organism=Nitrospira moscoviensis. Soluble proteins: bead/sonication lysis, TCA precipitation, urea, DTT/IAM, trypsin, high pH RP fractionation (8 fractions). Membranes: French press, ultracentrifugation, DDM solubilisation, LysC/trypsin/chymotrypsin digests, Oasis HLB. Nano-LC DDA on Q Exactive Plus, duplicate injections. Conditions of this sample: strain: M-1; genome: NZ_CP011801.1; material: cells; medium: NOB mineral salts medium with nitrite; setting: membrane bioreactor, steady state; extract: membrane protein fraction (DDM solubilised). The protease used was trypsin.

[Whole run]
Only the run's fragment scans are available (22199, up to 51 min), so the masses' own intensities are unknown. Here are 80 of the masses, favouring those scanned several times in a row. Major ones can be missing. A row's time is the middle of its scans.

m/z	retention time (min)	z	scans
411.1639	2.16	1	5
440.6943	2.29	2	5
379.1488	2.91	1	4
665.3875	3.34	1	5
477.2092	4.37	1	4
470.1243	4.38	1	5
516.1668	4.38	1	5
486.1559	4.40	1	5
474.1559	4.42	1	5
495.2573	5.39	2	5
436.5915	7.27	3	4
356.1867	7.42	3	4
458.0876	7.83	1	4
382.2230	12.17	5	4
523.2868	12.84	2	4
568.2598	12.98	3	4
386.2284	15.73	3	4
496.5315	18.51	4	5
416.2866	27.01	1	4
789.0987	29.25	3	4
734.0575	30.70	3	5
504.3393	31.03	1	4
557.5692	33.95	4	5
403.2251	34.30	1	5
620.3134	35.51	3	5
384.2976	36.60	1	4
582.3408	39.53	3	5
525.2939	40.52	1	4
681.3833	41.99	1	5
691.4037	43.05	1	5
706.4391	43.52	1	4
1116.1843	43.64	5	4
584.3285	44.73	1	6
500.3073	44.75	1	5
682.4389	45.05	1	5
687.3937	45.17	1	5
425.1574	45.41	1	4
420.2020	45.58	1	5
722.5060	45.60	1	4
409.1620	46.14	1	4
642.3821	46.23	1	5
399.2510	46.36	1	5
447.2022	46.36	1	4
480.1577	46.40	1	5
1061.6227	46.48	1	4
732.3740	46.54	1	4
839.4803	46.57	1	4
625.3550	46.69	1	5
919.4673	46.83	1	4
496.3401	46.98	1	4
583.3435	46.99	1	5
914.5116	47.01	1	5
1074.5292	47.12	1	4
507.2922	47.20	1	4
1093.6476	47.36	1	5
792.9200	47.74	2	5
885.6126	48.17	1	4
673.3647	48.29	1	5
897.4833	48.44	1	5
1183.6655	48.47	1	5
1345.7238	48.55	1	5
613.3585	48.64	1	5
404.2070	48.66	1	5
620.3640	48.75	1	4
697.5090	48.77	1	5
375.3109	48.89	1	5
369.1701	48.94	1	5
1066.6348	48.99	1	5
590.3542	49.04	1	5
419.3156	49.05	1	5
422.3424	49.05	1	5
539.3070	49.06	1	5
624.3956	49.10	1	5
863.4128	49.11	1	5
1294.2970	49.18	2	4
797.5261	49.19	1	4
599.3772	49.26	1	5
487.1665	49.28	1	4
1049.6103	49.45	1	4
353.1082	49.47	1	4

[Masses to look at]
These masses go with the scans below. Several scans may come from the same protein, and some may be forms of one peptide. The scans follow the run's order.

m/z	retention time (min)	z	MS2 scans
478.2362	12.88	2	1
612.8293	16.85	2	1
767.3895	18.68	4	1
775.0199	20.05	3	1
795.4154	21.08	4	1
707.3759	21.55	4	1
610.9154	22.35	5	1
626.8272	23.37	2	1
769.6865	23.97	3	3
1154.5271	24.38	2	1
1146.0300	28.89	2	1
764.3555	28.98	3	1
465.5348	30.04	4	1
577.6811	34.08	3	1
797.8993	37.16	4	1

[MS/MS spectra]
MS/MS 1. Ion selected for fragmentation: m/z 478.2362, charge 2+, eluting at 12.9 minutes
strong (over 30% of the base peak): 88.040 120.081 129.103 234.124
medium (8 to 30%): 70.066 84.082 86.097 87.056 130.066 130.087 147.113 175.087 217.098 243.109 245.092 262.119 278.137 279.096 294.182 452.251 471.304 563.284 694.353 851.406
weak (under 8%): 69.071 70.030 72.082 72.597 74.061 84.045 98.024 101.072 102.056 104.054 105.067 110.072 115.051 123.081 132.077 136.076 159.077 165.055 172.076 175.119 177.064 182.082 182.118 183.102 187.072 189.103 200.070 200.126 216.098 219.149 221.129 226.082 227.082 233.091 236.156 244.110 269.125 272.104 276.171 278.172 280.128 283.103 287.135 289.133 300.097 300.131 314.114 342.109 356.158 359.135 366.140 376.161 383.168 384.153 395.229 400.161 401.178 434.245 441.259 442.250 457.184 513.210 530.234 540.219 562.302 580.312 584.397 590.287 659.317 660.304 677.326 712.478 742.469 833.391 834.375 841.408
Identified fragments: y1 at 147.113, y2 at 294.182, y3 at 395.229, y4 at 452.251, y5 at 580.312, y6 at 694.353, b2 at 262.119, b3 at 376.161, y1-H2O at 129.103, y1-NH3 at 130.087, y2-H2O at 276.171, y4-H2O at 434.245, y5-H2O at 562.302, y5-NH3 at 563.284, y6-NH3 at 677.326, b2-H2O at 244.110, b2-NH3 at 245.092, b3-NH3 at 359.135, a1 at 87.056, a2 at 234.124, internal GT at 159.077, internal NQ at 243.109, internal QGT-H2O at 269.125, internal QGT at 287.135, internal NQG at 300.131, internal NQGT at 401.178, imm T at 74.061, imm Q-NH3 at 84.045, imm K-NH3 at 84.082, imm Q at 101.072, imm F at 120.081
Leading candidate: NFNQGTFK
Certainty: 99%

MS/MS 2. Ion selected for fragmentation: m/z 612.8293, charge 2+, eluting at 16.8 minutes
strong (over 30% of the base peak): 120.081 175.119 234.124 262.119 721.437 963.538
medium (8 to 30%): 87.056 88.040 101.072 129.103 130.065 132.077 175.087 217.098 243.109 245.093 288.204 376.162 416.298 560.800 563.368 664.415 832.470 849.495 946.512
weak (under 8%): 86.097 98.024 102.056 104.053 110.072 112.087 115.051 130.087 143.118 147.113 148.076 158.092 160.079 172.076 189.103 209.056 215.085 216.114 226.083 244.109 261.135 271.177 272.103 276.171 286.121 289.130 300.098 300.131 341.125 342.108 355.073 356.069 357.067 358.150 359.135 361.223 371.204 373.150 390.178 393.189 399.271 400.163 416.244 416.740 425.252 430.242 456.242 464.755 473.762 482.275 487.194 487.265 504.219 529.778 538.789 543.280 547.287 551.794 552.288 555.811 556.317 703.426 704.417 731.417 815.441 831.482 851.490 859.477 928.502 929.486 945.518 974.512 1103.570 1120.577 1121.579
Relative to scan 1, this peptide measures about 269.19 Da heavier. Shared peaks include that scan's b2 and b3. Moved by the same mass: scan 1's y1 to 416.298 (y3 here), y2 to 563.368 (y4 here), y3 to 664.415 (y5 here), y4 to 721.437 (y6 here), y5 to 849.495 (y7 here).
Identified fragments: y1 at 175.119, y2 at 288.204, y3 at 416.298, y4 at 563.368, y5 at 664.415, y6 at 721.437, y6²⁺ at 361.223, y7 at 849.495, y7²⁺ at 425.252, y8 at 963.538, y8²⁺ at 482.275, y9²⁺ at 555.811, b2 at 262.119, b3 at 376.162, b4 at 504.219, y1-NH3 at 158.092, y2-NH3 at 271.177, y3-NH3 at 399.271, y6-H2O at 703.426, y6-NH3 at 704.417, y7-H2O at 831.482, y7-NH3 at 832.470, y7-H2O²⁺ at 416.244, y7-NH3²⁺ at 416.740, y8-NH3 at 946.512, y8-NH3²⁺ at 473.762, b2-H2O at 244.109, b2-NH3 at 245.093, b3-H2O at 358.150, b3-NH3 at 359.135, b4-NH3 at 487.194, a1 at 87.056, a2 at 234.124, internal NQ at 243.109, internal FK at 276.171, internal NQG at 300.131, internal FNQ at 390.178, imm L/I at 86.097, imm Q at 101.072, imm R-NH3 at 112.087, imm F at 120.081, y9²⁺+i at 556.317
Leading candidate: NFNQGTFKIR
Certainty: 99%

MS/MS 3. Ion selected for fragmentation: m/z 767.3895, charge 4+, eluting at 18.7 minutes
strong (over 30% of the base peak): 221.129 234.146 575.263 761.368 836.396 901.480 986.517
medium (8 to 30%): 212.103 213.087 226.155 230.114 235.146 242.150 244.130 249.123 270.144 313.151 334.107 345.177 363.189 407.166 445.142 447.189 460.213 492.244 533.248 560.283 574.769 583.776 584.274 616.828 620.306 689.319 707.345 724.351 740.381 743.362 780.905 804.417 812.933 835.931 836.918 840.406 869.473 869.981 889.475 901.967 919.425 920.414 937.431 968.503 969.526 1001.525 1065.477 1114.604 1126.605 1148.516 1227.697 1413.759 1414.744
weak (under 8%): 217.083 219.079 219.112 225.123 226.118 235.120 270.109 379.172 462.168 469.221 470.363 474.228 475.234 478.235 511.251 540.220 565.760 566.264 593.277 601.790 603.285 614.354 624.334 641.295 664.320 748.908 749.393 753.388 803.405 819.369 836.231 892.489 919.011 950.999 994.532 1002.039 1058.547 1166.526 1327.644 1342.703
Identified fragments: y2 at 234.146, y3 at 363.189, y5 at 593.277, y6 at 664.320, y7 at 761.368, y8 at 889.475, y9 at 986.517, y10 at 1114.604, y11 at 1227.697, y11²⁺ at 614.354, y12 at 1342.703, y13 at 1413.759, y14²⁺ at 780.905, y16²⁺ at 901.480, y17²⁺ at 950.999, y18²⁺ at 1001.525, b2 at 249.123, b4 at 492.244, b5 at 620.306, b6 at 707.345, b8 at 937.431, b8²⁺ at 469.221, b9 at 1065.477, b9²⁺ at 533.248, b10 at 1166.526, b10²⁺ at 583.776, b16²⁺ at 920.414, y3-H2O at 345.177, y5-H2O at 575.263, y7-H2O at 743.362, y9-H2O at 968.503, y14-CH4SO²⁺ at 748.908, y15-H2O²⁺ at 835.931, y16-CH4SO²⁺ at 869.473, y17-CH4SO²⁺ at 919.011, y18-CH4SO²⁺ at 969.526, b4-H2O at 474.228, b5-NH3 at 603.285, b6-H2O at 689.319, b8-H2O at 919.425, b8-H2O²⁺ at 460.213, b10-H2O at 1148.516, b10-H2O²⁺ at 574.769, a2 at 221.129, internal TQ-H2O at 212.103, internal TD at 217.083, internal M[+15.9949]A at 219.079, internal KP at 226.155, internal TQ at 230.114, internal LQ at 242.150, internal DK at 244.130, internal PAT at 270.144, internal M[+15.9949]AD at 334.107, internal M[+15.9949]ADL at 447.189, internal QM[+15.9949]AD at 462.168, internal PKPATE at 624.334, b10²⁺+i at 584.274, y16-CH4SO²⁺+i at 869.981
Leading candidate: FTDKQSETQTVLQM[+15.9949]ADLKPKPATEESK
Certainty: 99%

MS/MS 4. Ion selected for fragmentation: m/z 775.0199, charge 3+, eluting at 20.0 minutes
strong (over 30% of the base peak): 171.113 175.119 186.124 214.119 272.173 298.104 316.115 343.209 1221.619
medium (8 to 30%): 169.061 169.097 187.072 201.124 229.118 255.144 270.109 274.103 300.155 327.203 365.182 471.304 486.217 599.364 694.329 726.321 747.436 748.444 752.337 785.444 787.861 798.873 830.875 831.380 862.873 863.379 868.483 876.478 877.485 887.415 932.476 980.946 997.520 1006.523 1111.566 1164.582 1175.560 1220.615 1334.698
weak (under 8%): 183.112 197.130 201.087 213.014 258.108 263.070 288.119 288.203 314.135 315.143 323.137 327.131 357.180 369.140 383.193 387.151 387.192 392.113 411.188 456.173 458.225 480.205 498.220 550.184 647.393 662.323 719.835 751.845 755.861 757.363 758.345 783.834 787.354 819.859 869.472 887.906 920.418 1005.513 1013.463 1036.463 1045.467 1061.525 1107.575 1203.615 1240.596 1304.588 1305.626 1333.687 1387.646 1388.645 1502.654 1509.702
Identified fragments: y1 at 175.119, y2 at 272.173, y3 at 343.209, y4 at 471.304, y5 at 599.364, y6 at 785.444, y7 at 932.476, y8 at 1061.525, y9 at 1175.560, y10 at 1304.588, y11²⁺ at 726.321, y12²⁺ at 783.834, y14²⁺ at 862.873, b2 at 171.113, b3 at 300.155, b4 at 357.180, b5 at 486.217, b8 at 757.363, y2-NH3 at 255.144, y7-CH4SO at 868.483, y7-NH3²⁺ at 458.225, y8-CH4SO at 997.520, y9-CH4SO at 1111.566, y11-CH4SO at 1387.646, y11-CH4SO²⁺ at 694.329, y14-CH4SO²⁺ at 830.875, internal SAD at 274.103, internal EGE-H2O at 298.104, internal EGE at 316.115, internal DM[+15.9949]E at 392.113, y14-CH4SO²⁺+i at 831.380, y14²⁺+i at 863.379, y11-CH4SO+i at 1388.645
Leading candidate: AVEGEISADM[+15.9949]ENEM[+15.9949]WQKAPR
Certainty: 99%
Apparently also in the isolation window: NVIGGTEETTTGVIR (2+), giving b2 at 214.119, y2 at 288.203, b3 at 327.203, y7 at 747.436, y8 at 876.478, y12 at 1220.615

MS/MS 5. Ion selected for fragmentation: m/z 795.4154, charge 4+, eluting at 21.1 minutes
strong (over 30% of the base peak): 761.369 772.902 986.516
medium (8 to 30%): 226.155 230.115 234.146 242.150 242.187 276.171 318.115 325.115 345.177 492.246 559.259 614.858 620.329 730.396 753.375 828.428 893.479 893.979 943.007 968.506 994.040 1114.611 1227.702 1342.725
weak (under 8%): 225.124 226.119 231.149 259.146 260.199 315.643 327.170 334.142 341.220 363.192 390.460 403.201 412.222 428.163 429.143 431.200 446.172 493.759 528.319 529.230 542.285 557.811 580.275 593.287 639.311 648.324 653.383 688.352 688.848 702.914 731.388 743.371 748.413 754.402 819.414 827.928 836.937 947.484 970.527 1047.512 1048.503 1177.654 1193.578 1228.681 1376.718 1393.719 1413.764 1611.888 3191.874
Against scan 3, the neutral mass is about 112.10 Da heavier. Shared peaks include scan 3's y3, y5, y7, y9, y10, y11, y12 and y13. Moved by the same mass, divided by the ion's charge: that scan's y14²⁺ to 836.937 (y15²⁺ here).
Identified fragments: y2 at 234.146, y3 at 363.192, y5 at 593.287, y7 at 761.369, y9 at 986.516, y9²⁺ at 493.759, y10 at 1114.611, y10²⁺ at 557.811, y11 at 1227.702, y12 at 1342.725, y13 at 1413.764, y14²⁺ at 772.902, y15²⁺ at 836.937, y16²⁺ at 893.479, y17²⁺ at 943.007, y26³⁺ at 968.506, b2 at 276.171, b4 at 492.246, b6 at 748.413, b10 at 1193.578, b12 at 1393.719, y3-H2O at 345.177, y7-H2O at 743.371, y15-H2O²⁺ at 827.928, y15-NH3²⁺ at 828.428, b2-NH3 at 259.146, b6-H2O at 730.396, b9-H2O at 1047.512, b9-NH3 at 1048.503, b11-NH3²⁺ at 639.311, b12-H2O²⁺ at 688.352, b12-NH3²⁺ at 688.848, internal KP at 226.155, internal TQ at 230.115, internal LQ at 242.150, internal LK at 242.187, internal MAD at 318.115, internal VLQ at 341.220, internal MADL at 431.200, internal QMAD at 446.172, y16²⁺+i at 893.979
Leading candidate: KFTDKQSETQTVLQMADLKPKPATEESK
Certainty: 99%

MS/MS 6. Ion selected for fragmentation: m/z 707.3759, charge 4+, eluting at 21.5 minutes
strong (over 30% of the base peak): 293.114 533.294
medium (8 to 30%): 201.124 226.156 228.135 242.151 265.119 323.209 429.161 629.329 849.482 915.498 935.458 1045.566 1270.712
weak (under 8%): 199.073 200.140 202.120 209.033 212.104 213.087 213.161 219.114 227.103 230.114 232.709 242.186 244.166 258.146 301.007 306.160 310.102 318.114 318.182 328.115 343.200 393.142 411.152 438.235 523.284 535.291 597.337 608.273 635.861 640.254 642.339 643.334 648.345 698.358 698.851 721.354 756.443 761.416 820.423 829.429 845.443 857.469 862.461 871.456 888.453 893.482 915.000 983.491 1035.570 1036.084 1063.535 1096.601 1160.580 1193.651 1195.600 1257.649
Identified fragments: y9 at 1045.566, y9²⁺ at 523.284, y11 at 1270.712, y11²⁺ at 635.861, y13²⁺ at 756.443, y15²⁺ at 849.482, y16²⁺ at 915.000, y18²⁺ at 1035.570, b2 at 199.073, b3 at 328.115, b4 at 429.161, b3-H2O at 310.102, b4-H2O at 411.152, b6-H2O at 640.254, y16²⁺+i at 915.498
Leading candidate: [-17.0265]-QSETQTVLQMADLKPKPATEESKKR
Certainty: 90%

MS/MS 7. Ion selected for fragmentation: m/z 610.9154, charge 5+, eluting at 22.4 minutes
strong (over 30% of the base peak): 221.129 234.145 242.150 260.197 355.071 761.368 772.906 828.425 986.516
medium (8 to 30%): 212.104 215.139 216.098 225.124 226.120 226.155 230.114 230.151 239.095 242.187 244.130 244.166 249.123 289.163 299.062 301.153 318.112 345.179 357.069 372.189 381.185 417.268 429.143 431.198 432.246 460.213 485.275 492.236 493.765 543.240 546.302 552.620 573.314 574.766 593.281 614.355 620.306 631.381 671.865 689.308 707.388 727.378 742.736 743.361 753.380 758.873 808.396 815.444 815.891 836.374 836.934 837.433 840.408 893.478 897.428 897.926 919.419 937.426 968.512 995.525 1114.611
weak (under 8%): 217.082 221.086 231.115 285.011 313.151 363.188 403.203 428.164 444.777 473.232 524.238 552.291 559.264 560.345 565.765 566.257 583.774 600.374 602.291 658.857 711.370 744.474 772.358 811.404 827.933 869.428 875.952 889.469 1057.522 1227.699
Compared with scan 3, the neutral mass is about 15.99 Da lighter. Recurring here: scan 3's y3, y5, y7, y8, y9, y10, y11 and y11²⁺. Shifted by that mass, divided by the ion's charge: that scan's y14²⁺ to 772.906, y16²⁺ to 893.478.
Identified fragments: y2 at 234.145, y3 at 363.188, y5 at 593.281, y7 at 761.368, y7²⁺ at 381.185, y8 at 889.469, y9 at 986.516, y9²⁺ at 493.765, y10 at 1114.611, y11 at 1227.699, y11²⁺ at 614.355, y12²⁺ at 671.865, y13²⁺ at 707.388, y14²⁺ at 772.906, y15²⁺ at 836.934, y16²⁺ at 893.478, b2 at 249.123, b5 at 620.306, b7 at 836.374, b8 at 937.426, b10²⁺ at 583.774, y3-H2O at 345.179, y7-H2O at 743.361, y7-H2O²⁺ at 372.189, y15-H2O²⁺ at 827.933, y15-NH3²⁺ at 828.425, b2-H2O at 231.115, b5-H2O at 602.291, b8-H2O at 919.419, b8-H2O²⁺ at 460.213, b9-H2O²⁺ at 524.238, b10-H2O²⁺ at 574.766, a2 at 221.129, internal TQ-H2O at 212.104, internal QS at 216.098, internal TD at 217.082, internal KP at 226.155, internal TQ at 230.114, internal LQ at 242.150, internal LK at 242.187, internal DK at 244.130, internal MAD at 318.112, internal MADL at 431.198, y15²⁺+i at 837.433
Leading candidate: FTDKQSETQTVLQMADLKPKPATEESK
Certainty: 99%

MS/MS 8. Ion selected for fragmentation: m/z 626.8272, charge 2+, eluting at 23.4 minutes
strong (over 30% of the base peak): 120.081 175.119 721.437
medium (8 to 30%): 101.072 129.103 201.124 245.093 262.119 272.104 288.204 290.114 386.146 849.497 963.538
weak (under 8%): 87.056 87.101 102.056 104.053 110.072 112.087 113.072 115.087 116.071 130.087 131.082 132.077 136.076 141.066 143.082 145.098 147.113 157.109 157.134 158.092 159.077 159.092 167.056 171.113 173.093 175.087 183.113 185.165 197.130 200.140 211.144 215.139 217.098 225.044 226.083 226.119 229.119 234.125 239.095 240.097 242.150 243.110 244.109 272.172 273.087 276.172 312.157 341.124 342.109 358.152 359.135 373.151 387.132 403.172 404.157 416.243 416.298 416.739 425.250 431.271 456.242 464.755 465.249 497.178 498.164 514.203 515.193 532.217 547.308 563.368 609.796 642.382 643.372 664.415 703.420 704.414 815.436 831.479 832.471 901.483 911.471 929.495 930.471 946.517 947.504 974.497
Against scan 2, the neutral mass is about 28.00 Da heavier. Recurring here: scan 2's y2, y3, y4, y5, y6, y7, y7²⁺ and y8. Shifted by that mass: that scan's b2 to 290.114, b3 to 404.157, b4 to 532.217.
Identified fragments: y1 at 175.119, y2 at 288.204, y3 at 416.298, y4 at 563.368, y5 at 664.415, y6 at 721.437, y7 at 849.497, y7²⁺ at 425.250, y8 at 963.538, b2 at 290.114, b3 at 404.157, b4 at 532.217, y1-H2O at 157.109, y1-NH3 at 158.092, y6-H2O at 703.420, y6-NH3 at 704.414, y7-H2O at 831.479, y7-NH3 at 832.471, y7-H2O²⁺ at 416.243, y7-NH3²⁺ at 416.739, y8-NH3 at 946.517, b2-H2O at 272.104, b2-NH3 at 273.087, b3-H2O at 386.146, b3-NH3 at 387.132, b4-H2O at 514.203, b4-NH3 at 515.193, a2 at 262.119, internal GT-CO at 131.082, internal GT-H2O at 141.066, internal GT at 159.077, internal NQ at 243.110, internal FK at 276.172, imm N at 87.056, imm Q at 101.072, imm R-NH3 at 112.087, imm F at 120.081
Leading candidate: [+27.9949]-NFNQGTFKIR
Certainty: 70%

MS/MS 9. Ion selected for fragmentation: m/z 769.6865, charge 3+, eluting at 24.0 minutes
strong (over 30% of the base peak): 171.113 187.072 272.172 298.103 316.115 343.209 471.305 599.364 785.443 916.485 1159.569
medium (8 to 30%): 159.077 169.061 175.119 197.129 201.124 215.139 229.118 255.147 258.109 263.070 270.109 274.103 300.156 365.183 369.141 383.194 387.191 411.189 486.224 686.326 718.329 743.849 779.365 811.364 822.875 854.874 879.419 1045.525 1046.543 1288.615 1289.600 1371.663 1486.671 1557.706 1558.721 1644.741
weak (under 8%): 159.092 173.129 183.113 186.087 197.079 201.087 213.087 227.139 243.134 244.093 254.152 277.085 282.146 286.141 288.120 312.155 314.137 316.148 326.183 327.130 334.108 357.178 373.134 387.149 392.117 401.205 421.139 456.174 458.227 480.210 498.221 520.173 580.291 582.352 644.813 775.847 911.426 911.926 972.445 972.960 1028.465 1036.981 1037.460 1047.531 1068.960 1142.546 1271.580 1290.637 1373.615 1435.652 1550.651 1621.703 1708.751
Against scan 4, the neutral mass is about 16.00 Da lighter. Recurring here: scan 4's b4, b5, y1, y2, y3, y4, y5 and y6. Moved by the same mass, divided by the ion's charge: that scan's y7 to 916.485, y8 to 1045.525, y9 to 1159.569, y10 to 1288.615, y11²⁺ to 718.329.
Identified fragments: y1 at 175.119, y2 at 272.172, y3 at 343.209, y4 at 471.305, y5 at 599.364, y6 at 785.443, y7 at 916.485, y8 at 1045.525, y9 at 1159.569, y9²⁺ at 580.291, y10 at 1288.615, y10²⁺ at 644.813, y11 at 1435.652, y11²⁺ at 718.329, y12²⁺ at 775.847, y13 at 1621.703, y13²⁺ at 811.364, y14 at 1708.751, y14²⁺ at 854.874, y15²⁺ at 911.426, y18²⁺ at 1068.960, b2 at 171.113, b3 at 300.156, b4 at 357.178, b5 at 486.224, y2-NH3 at 255.147, y3-NH3 at 326.183, y9-NH3 at 1142.546, y10-NH3 at 1271.580, y11-CH4SO²⁺ at 686.326, y12-CH4SO at 1486.671, y13-CH4SO at 1557.706, y13-CH4SO²⁺ at 779.365, y14-CH4SO at 1644.741, y14-CH4SO²⁺ at 822.875, y15-CH4SO²⁺ at 879.419, b3-H2O at 282.146, a5 at 458.227, internal SA at 159.077, internal EG-H2O at 169.061, internal IS-CO at 173.129, internal IS-H2O at 183.113, internal EG at 187.072, internal IS at 201.124, internal EI-CO at 215.139, internal VE at 229.118, internal EI at 243.134, internal EN at 244.093, internal DM[+15.9949] at 263.070, internal SAD at 274.103, internal M[+15.9949]E at 277.085, internal VEG at 286.141, internal EGE-H2O at 298.103, internal EGE at 316.115, internal ADM[+15.9949] at 334.108, internal ENE at 373.134, internal GEIS at 387.191, internal DM[+15.9949]E at 392.117, internal EISA at 401.205, internal SADM[+15.9949] at 421.139, internal M[+15.9949]ENE at 520.173, imm W at 159.092, y15²⁺+i at 911.926, y13-CH4SO+i at 1558.721
Leading candidate: AVEGEISADM[+15.9949]ENEMWQKAPR
Certainty: 99%

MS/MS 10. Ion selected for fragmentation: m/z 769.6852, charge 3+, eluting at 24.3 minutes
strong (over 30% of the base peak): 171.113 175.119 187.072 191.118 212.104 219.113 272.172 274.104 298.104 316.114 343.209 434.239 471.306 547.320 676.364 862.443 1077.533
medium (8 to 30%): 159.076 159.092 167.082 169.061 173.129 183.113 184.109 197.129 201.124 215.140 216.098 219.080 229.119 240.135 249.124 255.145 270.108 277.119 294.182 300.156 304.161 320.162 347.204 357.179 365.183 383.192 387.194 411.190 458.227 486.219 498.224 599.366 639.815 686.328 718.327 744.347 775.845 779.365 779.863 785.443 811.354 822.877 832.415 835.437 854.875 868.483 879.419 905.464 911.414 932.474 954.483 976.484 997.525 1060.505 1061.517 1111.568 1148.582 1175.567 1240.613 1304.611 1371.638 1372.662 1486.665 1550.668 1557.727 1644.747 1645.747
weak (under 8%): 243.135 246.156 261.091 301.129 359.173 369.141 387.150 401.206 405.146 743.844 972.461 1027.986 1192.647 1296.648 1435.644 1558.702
The same precursor as scan 9 and at about the same time. A modification may sit on another residue here, which would move the fragments between the two sites. Recurring here: scan 9's y5, y6, y11, y11²⁺, y12²⁺, y13²⁺, y14²⁺ and y15²⁺.
Identified fragments: y1 at 175.119, y2 at 272.172, y3 at 343.209, y4 at 471.306, y5 at 599.366, y6 at 785.443, y7 at 932.474, y8 at 1061.517, y9 at 1175.567, y10 at 1304.611, y11 at 1435.644, y11²⁺ at 718.327, y12 at 1550.668, y12²⁺ at 775.845, y13²⁺ at 811.354, y14²⁺ at 854.875, y15²⁺ at 911.414, b2 at 171.113, b3 at 300.156, b4 at 357.179, b5 at 486.219, b7 at 686.328, y2-NH3 at 255.145, y7-CH4SO at 868.483, y7-NH3²⁺ at 458.227, y8-CH4SO at 997.525, y9-CH4SO at 1111.568, y10-CH4SO at 1240.613, y12-CH4SO²⁺ at 743.844, y13-CH4SO²⁺ at 779.365, y14-CH4SO at 1644.747, y14-CH4SO²⁺ at 822.877, y15-CH4SO²⁺ at 879.419, internal SAD at 274.104, internal EGE-H2O at 298.104, internal EGE at 316.114, internal EISA at 401.206, internal SADM at 405.146, imm W at 159.092, y12-CH4SO²⁺+i at 744.347, y13-CH4SO²⁺+i at 779.863, y14-CH4SO+i at 1645.747
Leading candidate: AVEGEISADMENEM[+15.9949]WQKAPR
Certainty: 99%

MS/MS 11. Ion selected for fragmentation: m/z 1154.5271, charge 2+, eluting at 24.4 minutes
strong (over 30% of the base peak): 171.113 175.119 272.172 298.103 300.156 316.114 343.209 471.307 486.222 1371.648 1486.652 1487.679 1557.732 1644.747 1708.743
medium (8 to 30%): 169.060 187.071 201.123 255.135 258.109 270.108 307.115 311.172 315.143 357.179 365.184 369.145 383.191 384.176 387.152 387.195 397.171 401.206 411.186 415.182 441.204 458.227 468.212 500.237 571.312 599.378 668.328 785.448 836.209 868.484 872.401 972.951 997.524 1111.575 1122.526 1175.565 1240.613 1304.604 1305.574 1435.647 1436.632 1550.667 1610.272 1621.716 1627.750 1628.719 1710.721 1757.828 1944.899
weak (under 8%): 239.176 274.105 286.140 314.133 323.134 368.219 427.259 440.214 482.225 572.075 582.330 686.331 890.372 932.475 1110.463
Identified fragments: y1 at 175.119, y2 at 272.172, y3 at 343.209, y4 at 471.307, y6 at 785.448, y7 at 932.475, y9 at 1175.565, y10 at 1304.604, y11 at 1435.647, y12 at 1550.667, y13 at 1621.716, y14 at 1708.743, b2 at 171.113, b3 at 300.156, b4 at 357.179, b5 at 486.222, b7 at 686.331, b9 at 872.401, y7-CH4SO at 868.484, y8-CH4SO at 997.524, y10-CH4SO at 1240.613, y11-CH4SO at 1371.648, y14-CH4SO at 1644.747, y15-CH4SO at 1757.828, b5-H2O at 468.212, b7-H2O at 668.328, a5 at 458.227, internal EG-H2O at 169.060, internal EG at 187.071, internal IS at 201.123, internal SAD at 274.105, internal VEG at 286.140, internal EGE-H2O at 298.103, internal WQ at 315.143, internal EGE at 316.114, internal EISA at 401.206, internal VEGE at 415.182
Leading candidate: AVEGEISADMENEM[+15.9949]WQKAPR with an M+1 precursor
Certainty: 99%

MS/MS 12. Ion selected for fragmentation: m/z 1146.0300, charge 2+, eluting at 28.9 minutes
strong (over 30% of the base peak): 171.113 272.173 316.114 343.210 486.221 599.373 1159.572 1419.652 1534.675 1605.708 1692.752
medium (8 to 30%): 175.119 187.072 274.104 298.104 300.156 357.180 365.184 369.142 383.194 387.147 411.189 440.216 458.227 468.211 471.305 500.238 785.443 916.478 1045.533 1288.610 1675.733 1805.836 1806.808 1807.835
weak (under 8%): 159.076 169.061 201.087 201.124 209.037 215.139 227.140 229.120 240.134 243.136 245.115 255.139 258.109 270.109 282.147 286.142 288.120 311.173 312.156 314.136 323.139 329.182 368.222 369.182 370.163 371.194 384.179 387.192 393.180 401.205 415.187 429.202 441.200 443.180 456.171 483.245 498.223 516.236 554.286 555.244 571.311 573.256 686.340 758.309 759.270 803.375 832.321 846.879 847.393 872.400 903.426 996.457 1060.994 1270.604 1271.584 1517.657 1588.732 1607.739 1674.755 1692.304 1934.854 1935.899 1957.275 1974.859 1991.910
Against scan 10, the neutral mass is about 15.99 Da lighter. Recurring here: scan 10's b5, b7, y1, y2, y3, y4, y5 and y6. Shifted by that mass: scan 10's y7 to 916.478, y8 to 1045.533, y9 to 1159.572, y10 to 1288.610, y11 to 1419.652.
Identified fragments: y1 at 175.119, y2 at 272.173, y3 at 343.210, y4 at 471.305, y5 at 599.373, y6 at 785.443, y7 at 916.478, y8 at 1045.533, y9 at 1159.572, y10 at 1288.610, y11 at 1419.652, y12 at 1534.675, y13 at 1605.708, y13²⁺ at 803.375, y14 at 1692.752, y14²⁺ at 846.879, y15 at 1805.836, y15²⁺ at 903.426, y16 at 1934.854, y17 at 1991.910, y17²⁺ at 996.457, b2 at 171.113, b3 at 300.156, b4 at 357.180, b5 at 486.221, b7 at 686.340, b9 at 872.400, y10-H2O at 1270.604, y10-NH3 at 1271.584, y12-NH3 at 1517.657, y14-H2O at 1674.755, y14-NH3 at 1675.733, y17-NH3 at 1974.859, b3-H2O at 282.147, b5-H2O at 468.211, a4 at 329.182, a5 at 458.227, internal SA at 159.076, internal EG-H2O at 169.061, internal EG at 187.072, internal IS at 201.124, internal EI-CO at 215.139, internal VE at 229.120, internal EI at 243.136, internal SAD at 274.104, internal VEG at 286.142, internal EGE-H2O at 298.104, internal EGE at 316.114, internal EISA at 401.205, internal EGEI at 429.202
Leading candidate: AVEGEISADMENEMWQKAPR
Certainty: 99%

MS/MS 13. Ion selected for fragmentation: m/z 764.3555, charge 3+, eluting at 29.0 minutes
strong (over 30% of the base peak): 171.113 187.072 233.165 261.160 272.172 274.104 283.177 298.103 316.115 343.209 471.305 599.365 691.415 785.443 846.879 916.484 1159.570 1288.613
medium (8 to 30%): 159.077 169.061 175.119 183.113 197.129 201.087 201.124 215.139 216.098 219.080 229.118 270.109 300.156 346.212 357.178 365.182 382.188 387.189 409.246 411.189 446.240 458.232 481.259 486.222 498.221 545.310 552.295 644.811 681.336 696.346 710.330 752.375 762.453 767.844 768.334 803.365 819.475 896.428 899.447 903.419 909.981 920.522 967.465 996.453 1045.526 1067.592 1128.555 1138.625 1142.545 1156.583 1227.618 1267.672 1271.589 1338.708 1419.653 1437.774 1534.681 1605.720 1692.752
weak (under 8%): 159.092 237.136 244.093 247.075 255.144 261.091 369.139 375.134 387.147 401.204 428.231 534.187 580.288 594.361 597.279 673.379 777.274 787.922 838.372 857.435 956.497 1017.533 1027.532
The same neutral mass as scan 12, in a different charge state and at about the same time. Recurring here: scan 12's y11, y12, y13, y13²⁺, y14, y14²⁺, y15²⁺ and y17²⁺.
Identified fragments: y1 at 175.119, y2 at 272.172, y3 at 343.209, y4 at 471.305, y5 at 599.365, y6 at 785.443, y7 at 916.484, y8 at 1045.526, y9 at 1159.570, y9²⁺ at 580.288, y10 at 1288.613, y10²⁺ at 644.811, y11 at 1419.653, y11²⁺ at 710.330, y12 at 1534.681, y12²⁺ at 767.844, y13 at 1605.720, y13²⁺ at 803.365, y14 at 1692.752, y14²⁺ at 846.879, y15²⁺ at 903.419, y17²⁺ at 996.453, b2 at 171.113, b3 at 300.156, b4 at 357.178, b5 at 486.222, y2-NH3 at 255.144, y9-NH3 at 1142.545, y10-NH3 at 1271.589, y14-NH3²⁺ at 838.372, internal SA at 159.077, internal EG-H2O at 169.061, internal IS-H2O at 183.113, internal EG at 187.072, internal IS at 201.124, internal EN-CO at 216.098, internal DM-CO at 219.080, internal VE at 229.118, internal EN at 244.093, internal DM at 247.075, internal ME at 261.091, internal SAD at 274.104, internal EGE-H2O at 298.103, internal EGE at 316.115, internal MEN at 375.134, internal GEIS at 387.189, internal EISA at 401.204, imm W at 159.092
Leading candidate: AVEGEISADMENEMWQKAPR
Certainty: 99%

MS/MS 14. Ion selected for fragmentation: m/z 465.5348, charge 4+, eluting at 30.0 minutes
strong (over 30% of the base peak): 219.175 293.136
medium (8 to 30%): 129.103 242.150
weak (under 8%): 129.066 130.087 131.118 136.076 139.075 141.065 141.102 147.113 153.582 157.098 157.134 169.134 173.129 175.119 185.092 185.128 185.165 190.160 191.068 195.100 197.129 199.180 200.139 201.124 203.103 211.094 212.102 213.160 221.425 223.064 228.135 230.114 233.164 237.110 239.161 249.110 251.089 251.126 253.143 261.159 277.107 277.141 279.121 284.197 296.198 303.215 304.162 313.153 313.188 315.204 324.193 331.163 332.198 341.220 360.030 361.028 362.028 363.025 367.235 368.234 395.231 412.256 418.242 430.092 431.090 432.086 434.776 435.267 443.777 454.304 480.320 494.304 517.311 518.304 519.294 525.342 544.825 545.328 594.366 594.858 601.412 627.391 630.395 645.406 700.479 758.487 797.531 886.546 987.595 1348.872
Identified fragments: y1 at 147.113, y2 at 303.215, y3 at 418.242, y5 at 645.406, y6 at 758.487, y7 at 886.546, y7²⁺ at 443.777, y8 at 987.595, y8²⁺ at 494.304, y9²⁺ at 544.825, y10²⁺ at 594.366, b2 at 242.150, b3 at 341.220, b4 at 454.304, b5 at 525.342, y1-H2O at 129.103, y1-NH3 at 130.087, y5-H2O at 627.391, y7-H2O²⁺ at 434.776, y7-NH3²⁺ at 435.267, b3-NH3 at 324.193, y9²⁺+i at 545.328
Leading candidate: LQVLAFVTTQLVKDRK
Certainty: 99%

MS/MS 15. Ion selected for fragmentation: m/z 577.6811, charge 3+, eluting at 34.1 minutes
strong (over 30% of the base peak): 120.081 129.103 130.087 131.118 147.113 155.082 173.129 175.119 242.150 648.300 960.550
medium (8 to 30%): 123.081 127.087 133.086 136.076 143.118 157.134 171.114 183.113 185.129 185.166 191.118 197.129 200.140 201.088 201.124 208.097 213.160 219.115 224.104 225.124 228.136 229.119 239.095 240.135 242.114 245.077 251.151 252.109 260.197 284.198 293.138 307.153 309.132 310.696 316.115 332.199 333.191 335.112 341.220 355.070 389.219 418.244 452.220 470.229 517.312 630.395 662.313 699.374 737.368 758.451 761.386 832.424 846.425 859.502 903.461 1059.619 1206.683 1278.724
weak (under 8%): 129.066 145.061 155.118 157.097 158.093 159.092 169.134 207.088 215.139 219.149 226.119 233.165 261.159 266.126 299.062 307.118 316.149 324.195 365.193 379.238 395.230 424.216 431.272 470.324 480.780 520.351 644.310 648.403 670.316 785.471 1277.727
Relative to scan 14, the neutral mass is about 128.09 Da lighter. The peaks in common include that scan's b2 and b3. Shifted by that mass, divided by the ion's charge: scan 14's y5 to 517.312 (y4 here), y6 to 630.395 (y5 here), y7 to 758.451 (y6 here), y8 to 859.502 (y7 here), y9²⁺ to 480.780 (y8²⁺ here).
Identified fragments: y1 at 175.119, y3 at 418.244, y4 at 517.312, y5 at 630.395, y6 at 758.451, y7 at 859.502, y8 at 960.550, y8²⁺ at 480.780, y9 at 1059.619, y10 at 1206.683, y11 at 1277.727, b2 at 242.150, b3 at 341.220, y1-NH3 at 158.093, b2-NH3 at 225.124, b3-NH3 at 324.195, internal VLA at 284.198, internal LAF at 332.199, imm F at 120.081, y11+i at 1278.724
Leading candidate: LQVLAFVTTQLVKDR
Certainty: 99%

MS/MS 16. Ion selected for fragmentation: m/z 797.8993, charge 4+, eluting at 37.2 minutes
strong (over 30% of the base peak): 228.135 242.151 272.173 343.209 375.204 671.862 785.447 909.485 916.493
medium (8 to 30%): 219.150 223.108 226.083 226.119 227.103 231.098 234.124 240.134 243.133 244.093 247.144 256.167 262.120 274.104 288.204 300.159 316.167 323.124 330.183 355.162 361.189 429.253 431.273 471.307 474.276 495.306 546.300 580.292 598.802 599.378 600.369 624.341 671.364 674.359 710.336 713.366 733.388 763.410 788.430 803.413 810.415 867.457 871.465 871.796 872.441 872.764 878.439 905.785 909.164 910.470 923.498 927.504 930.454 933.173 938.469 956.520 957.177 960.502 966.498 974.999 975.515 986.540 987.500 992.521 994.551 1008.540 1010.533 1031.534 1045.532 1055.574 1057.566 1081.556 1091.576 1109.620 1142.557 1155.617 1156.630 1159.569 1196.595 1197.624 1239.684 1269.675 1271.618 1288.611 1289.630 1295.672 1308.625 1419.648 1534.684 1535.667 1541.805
Identified fragments: y2 at 272.173, y3 at 343.209, y4 at 471.307, y5 at 599.378, y6 at 785.447, y7 at 916.493, y8 at 1045.532, y9 at 1159.569, y9²⁺ at 580.292, y10 at 1288.611, y11 at 1419.648, y11²⁺ at 710.336, y12 at 1534.684, y25³⁺ at 938.469, y26³⁺ at 987.500, b2 at 228.135, b3 at 375.204, b4 at 474.276, y9-NH3 at 1142.557, internal SAD at 274.104, internal AVE at 300.159, internal NFV at 361.189, internal PARAV at 495.306
Leading candidate: INFVVPARAVEGEISADMENEMWQKAPR with an M+1 precursor
Certainty: 90%

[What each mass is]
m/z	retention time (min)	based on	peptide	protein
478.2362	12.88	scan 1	NFNQGTFK	Putative Nitrite oxidoreductase, cytochrome c containing membrane subunit (A0A0K2GHE3)
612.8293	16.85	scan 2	NFNQGTFKIR	Putative Nitrite oxidoreductase, cytochrome c containing membrane subunit (A0A0K2GHE3)
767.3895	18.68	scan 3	FTDKQSETQTVLQM[+15.9949]ADLKPKPATEESK	Putative Nitrite oxidoreductase, cytochrome c containing membrane subunit (A0A0K2GHE3)
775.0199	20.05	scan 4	AVEGEISADM[+15.9949]ENEM[+15.9949]WQKAPR	Putative Nitrite oxidoreductase, cytochrome c containing membrane subunit (A0A0K2GHE3)
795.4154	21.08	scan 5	KFTDKQSETQTVLQMADLKPKPATEESK	Putative Nitrite oxidoreductase, cytochrome c containing membrane subunit (A0A0K2GHE3)
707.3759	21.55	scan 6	[-17.0265]-QSETQTVLQMADLKPKPATEESKKR	Putative Nitrite oxidoreductase, cytochrome c containing membrane subunit (A0A0K2GHE3)
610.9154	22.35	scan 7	FTDKQSETQTVLQMADLKPKPATEESK	Putative Nitrite oxidoreductase, cytochrome c containing membrane subunit (A0A0K2GHE3)
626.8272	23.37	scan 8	[+27.9949]-NFNQGTFKIR (uncertain)	Putative Nitrite oxidoreductase, cytochrome c containing membrane subunit (A0A0K2GHE3), if the peptide is right
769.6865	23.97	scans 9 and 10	AVEGEISADM[+15.9949]ENEMWQKAPR	Putative Nitrite oxidoreductase, cytochrome c containing membrane subunit (A0A0K2GHE3)
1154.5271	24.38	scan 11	AVEGEISADMENEM[+15.9949]WQKAPR with an M+1 precursor	Putative Nitrite oxidoreductase, cytochrome c containing membrane subunit (A0A0K2GHE3)
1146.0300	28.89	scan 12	AVEGEISADMENEMWQKAPR	Putative Nitrite oxidoreductase, cytochrome c containing membrane subunit (A0A0K2GHE3)
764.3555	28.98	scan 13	AVEGEISADMENEMWQKAPR	Putative Nitrite oxidoreductase, cytochrome c containing membrane subunit (A0A0K2GHE3)
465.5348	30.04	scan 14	LQVLAFVTTQLVKDRK	Putative Nitrite oxidoreductase, cytochrome c containing membrane subunit (A0A0K2GHE3)
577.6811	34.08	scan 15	LQVLAFVTTQLVKDR	Putative Nitrite oxidoreductase, cytochrome c containing membrane subunit (A0A0K2GHE3)
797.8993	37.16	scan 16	INFVVPARAVEGEISADMENEMWQKAPR with an M+1 precursor	Putative Nitrite oxidoreductase, cytochrome c containing membrane subunit (A0A0K2GHE3)

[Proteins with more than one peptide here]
- Scans 1, 2, 3, 4, 5, 6, 7, 9, 10, 11, 12, 13, 14, 15 and 16: 9 peptides of Putative Nitrite oxidoreductase, cytochrome c containing membrane subunit (NITMOv2_3640, A0A0K2GHE3). These scans cover residues 89-98, 146-190 and 305-332 of its 591 residues. Scan 8 may belong here too.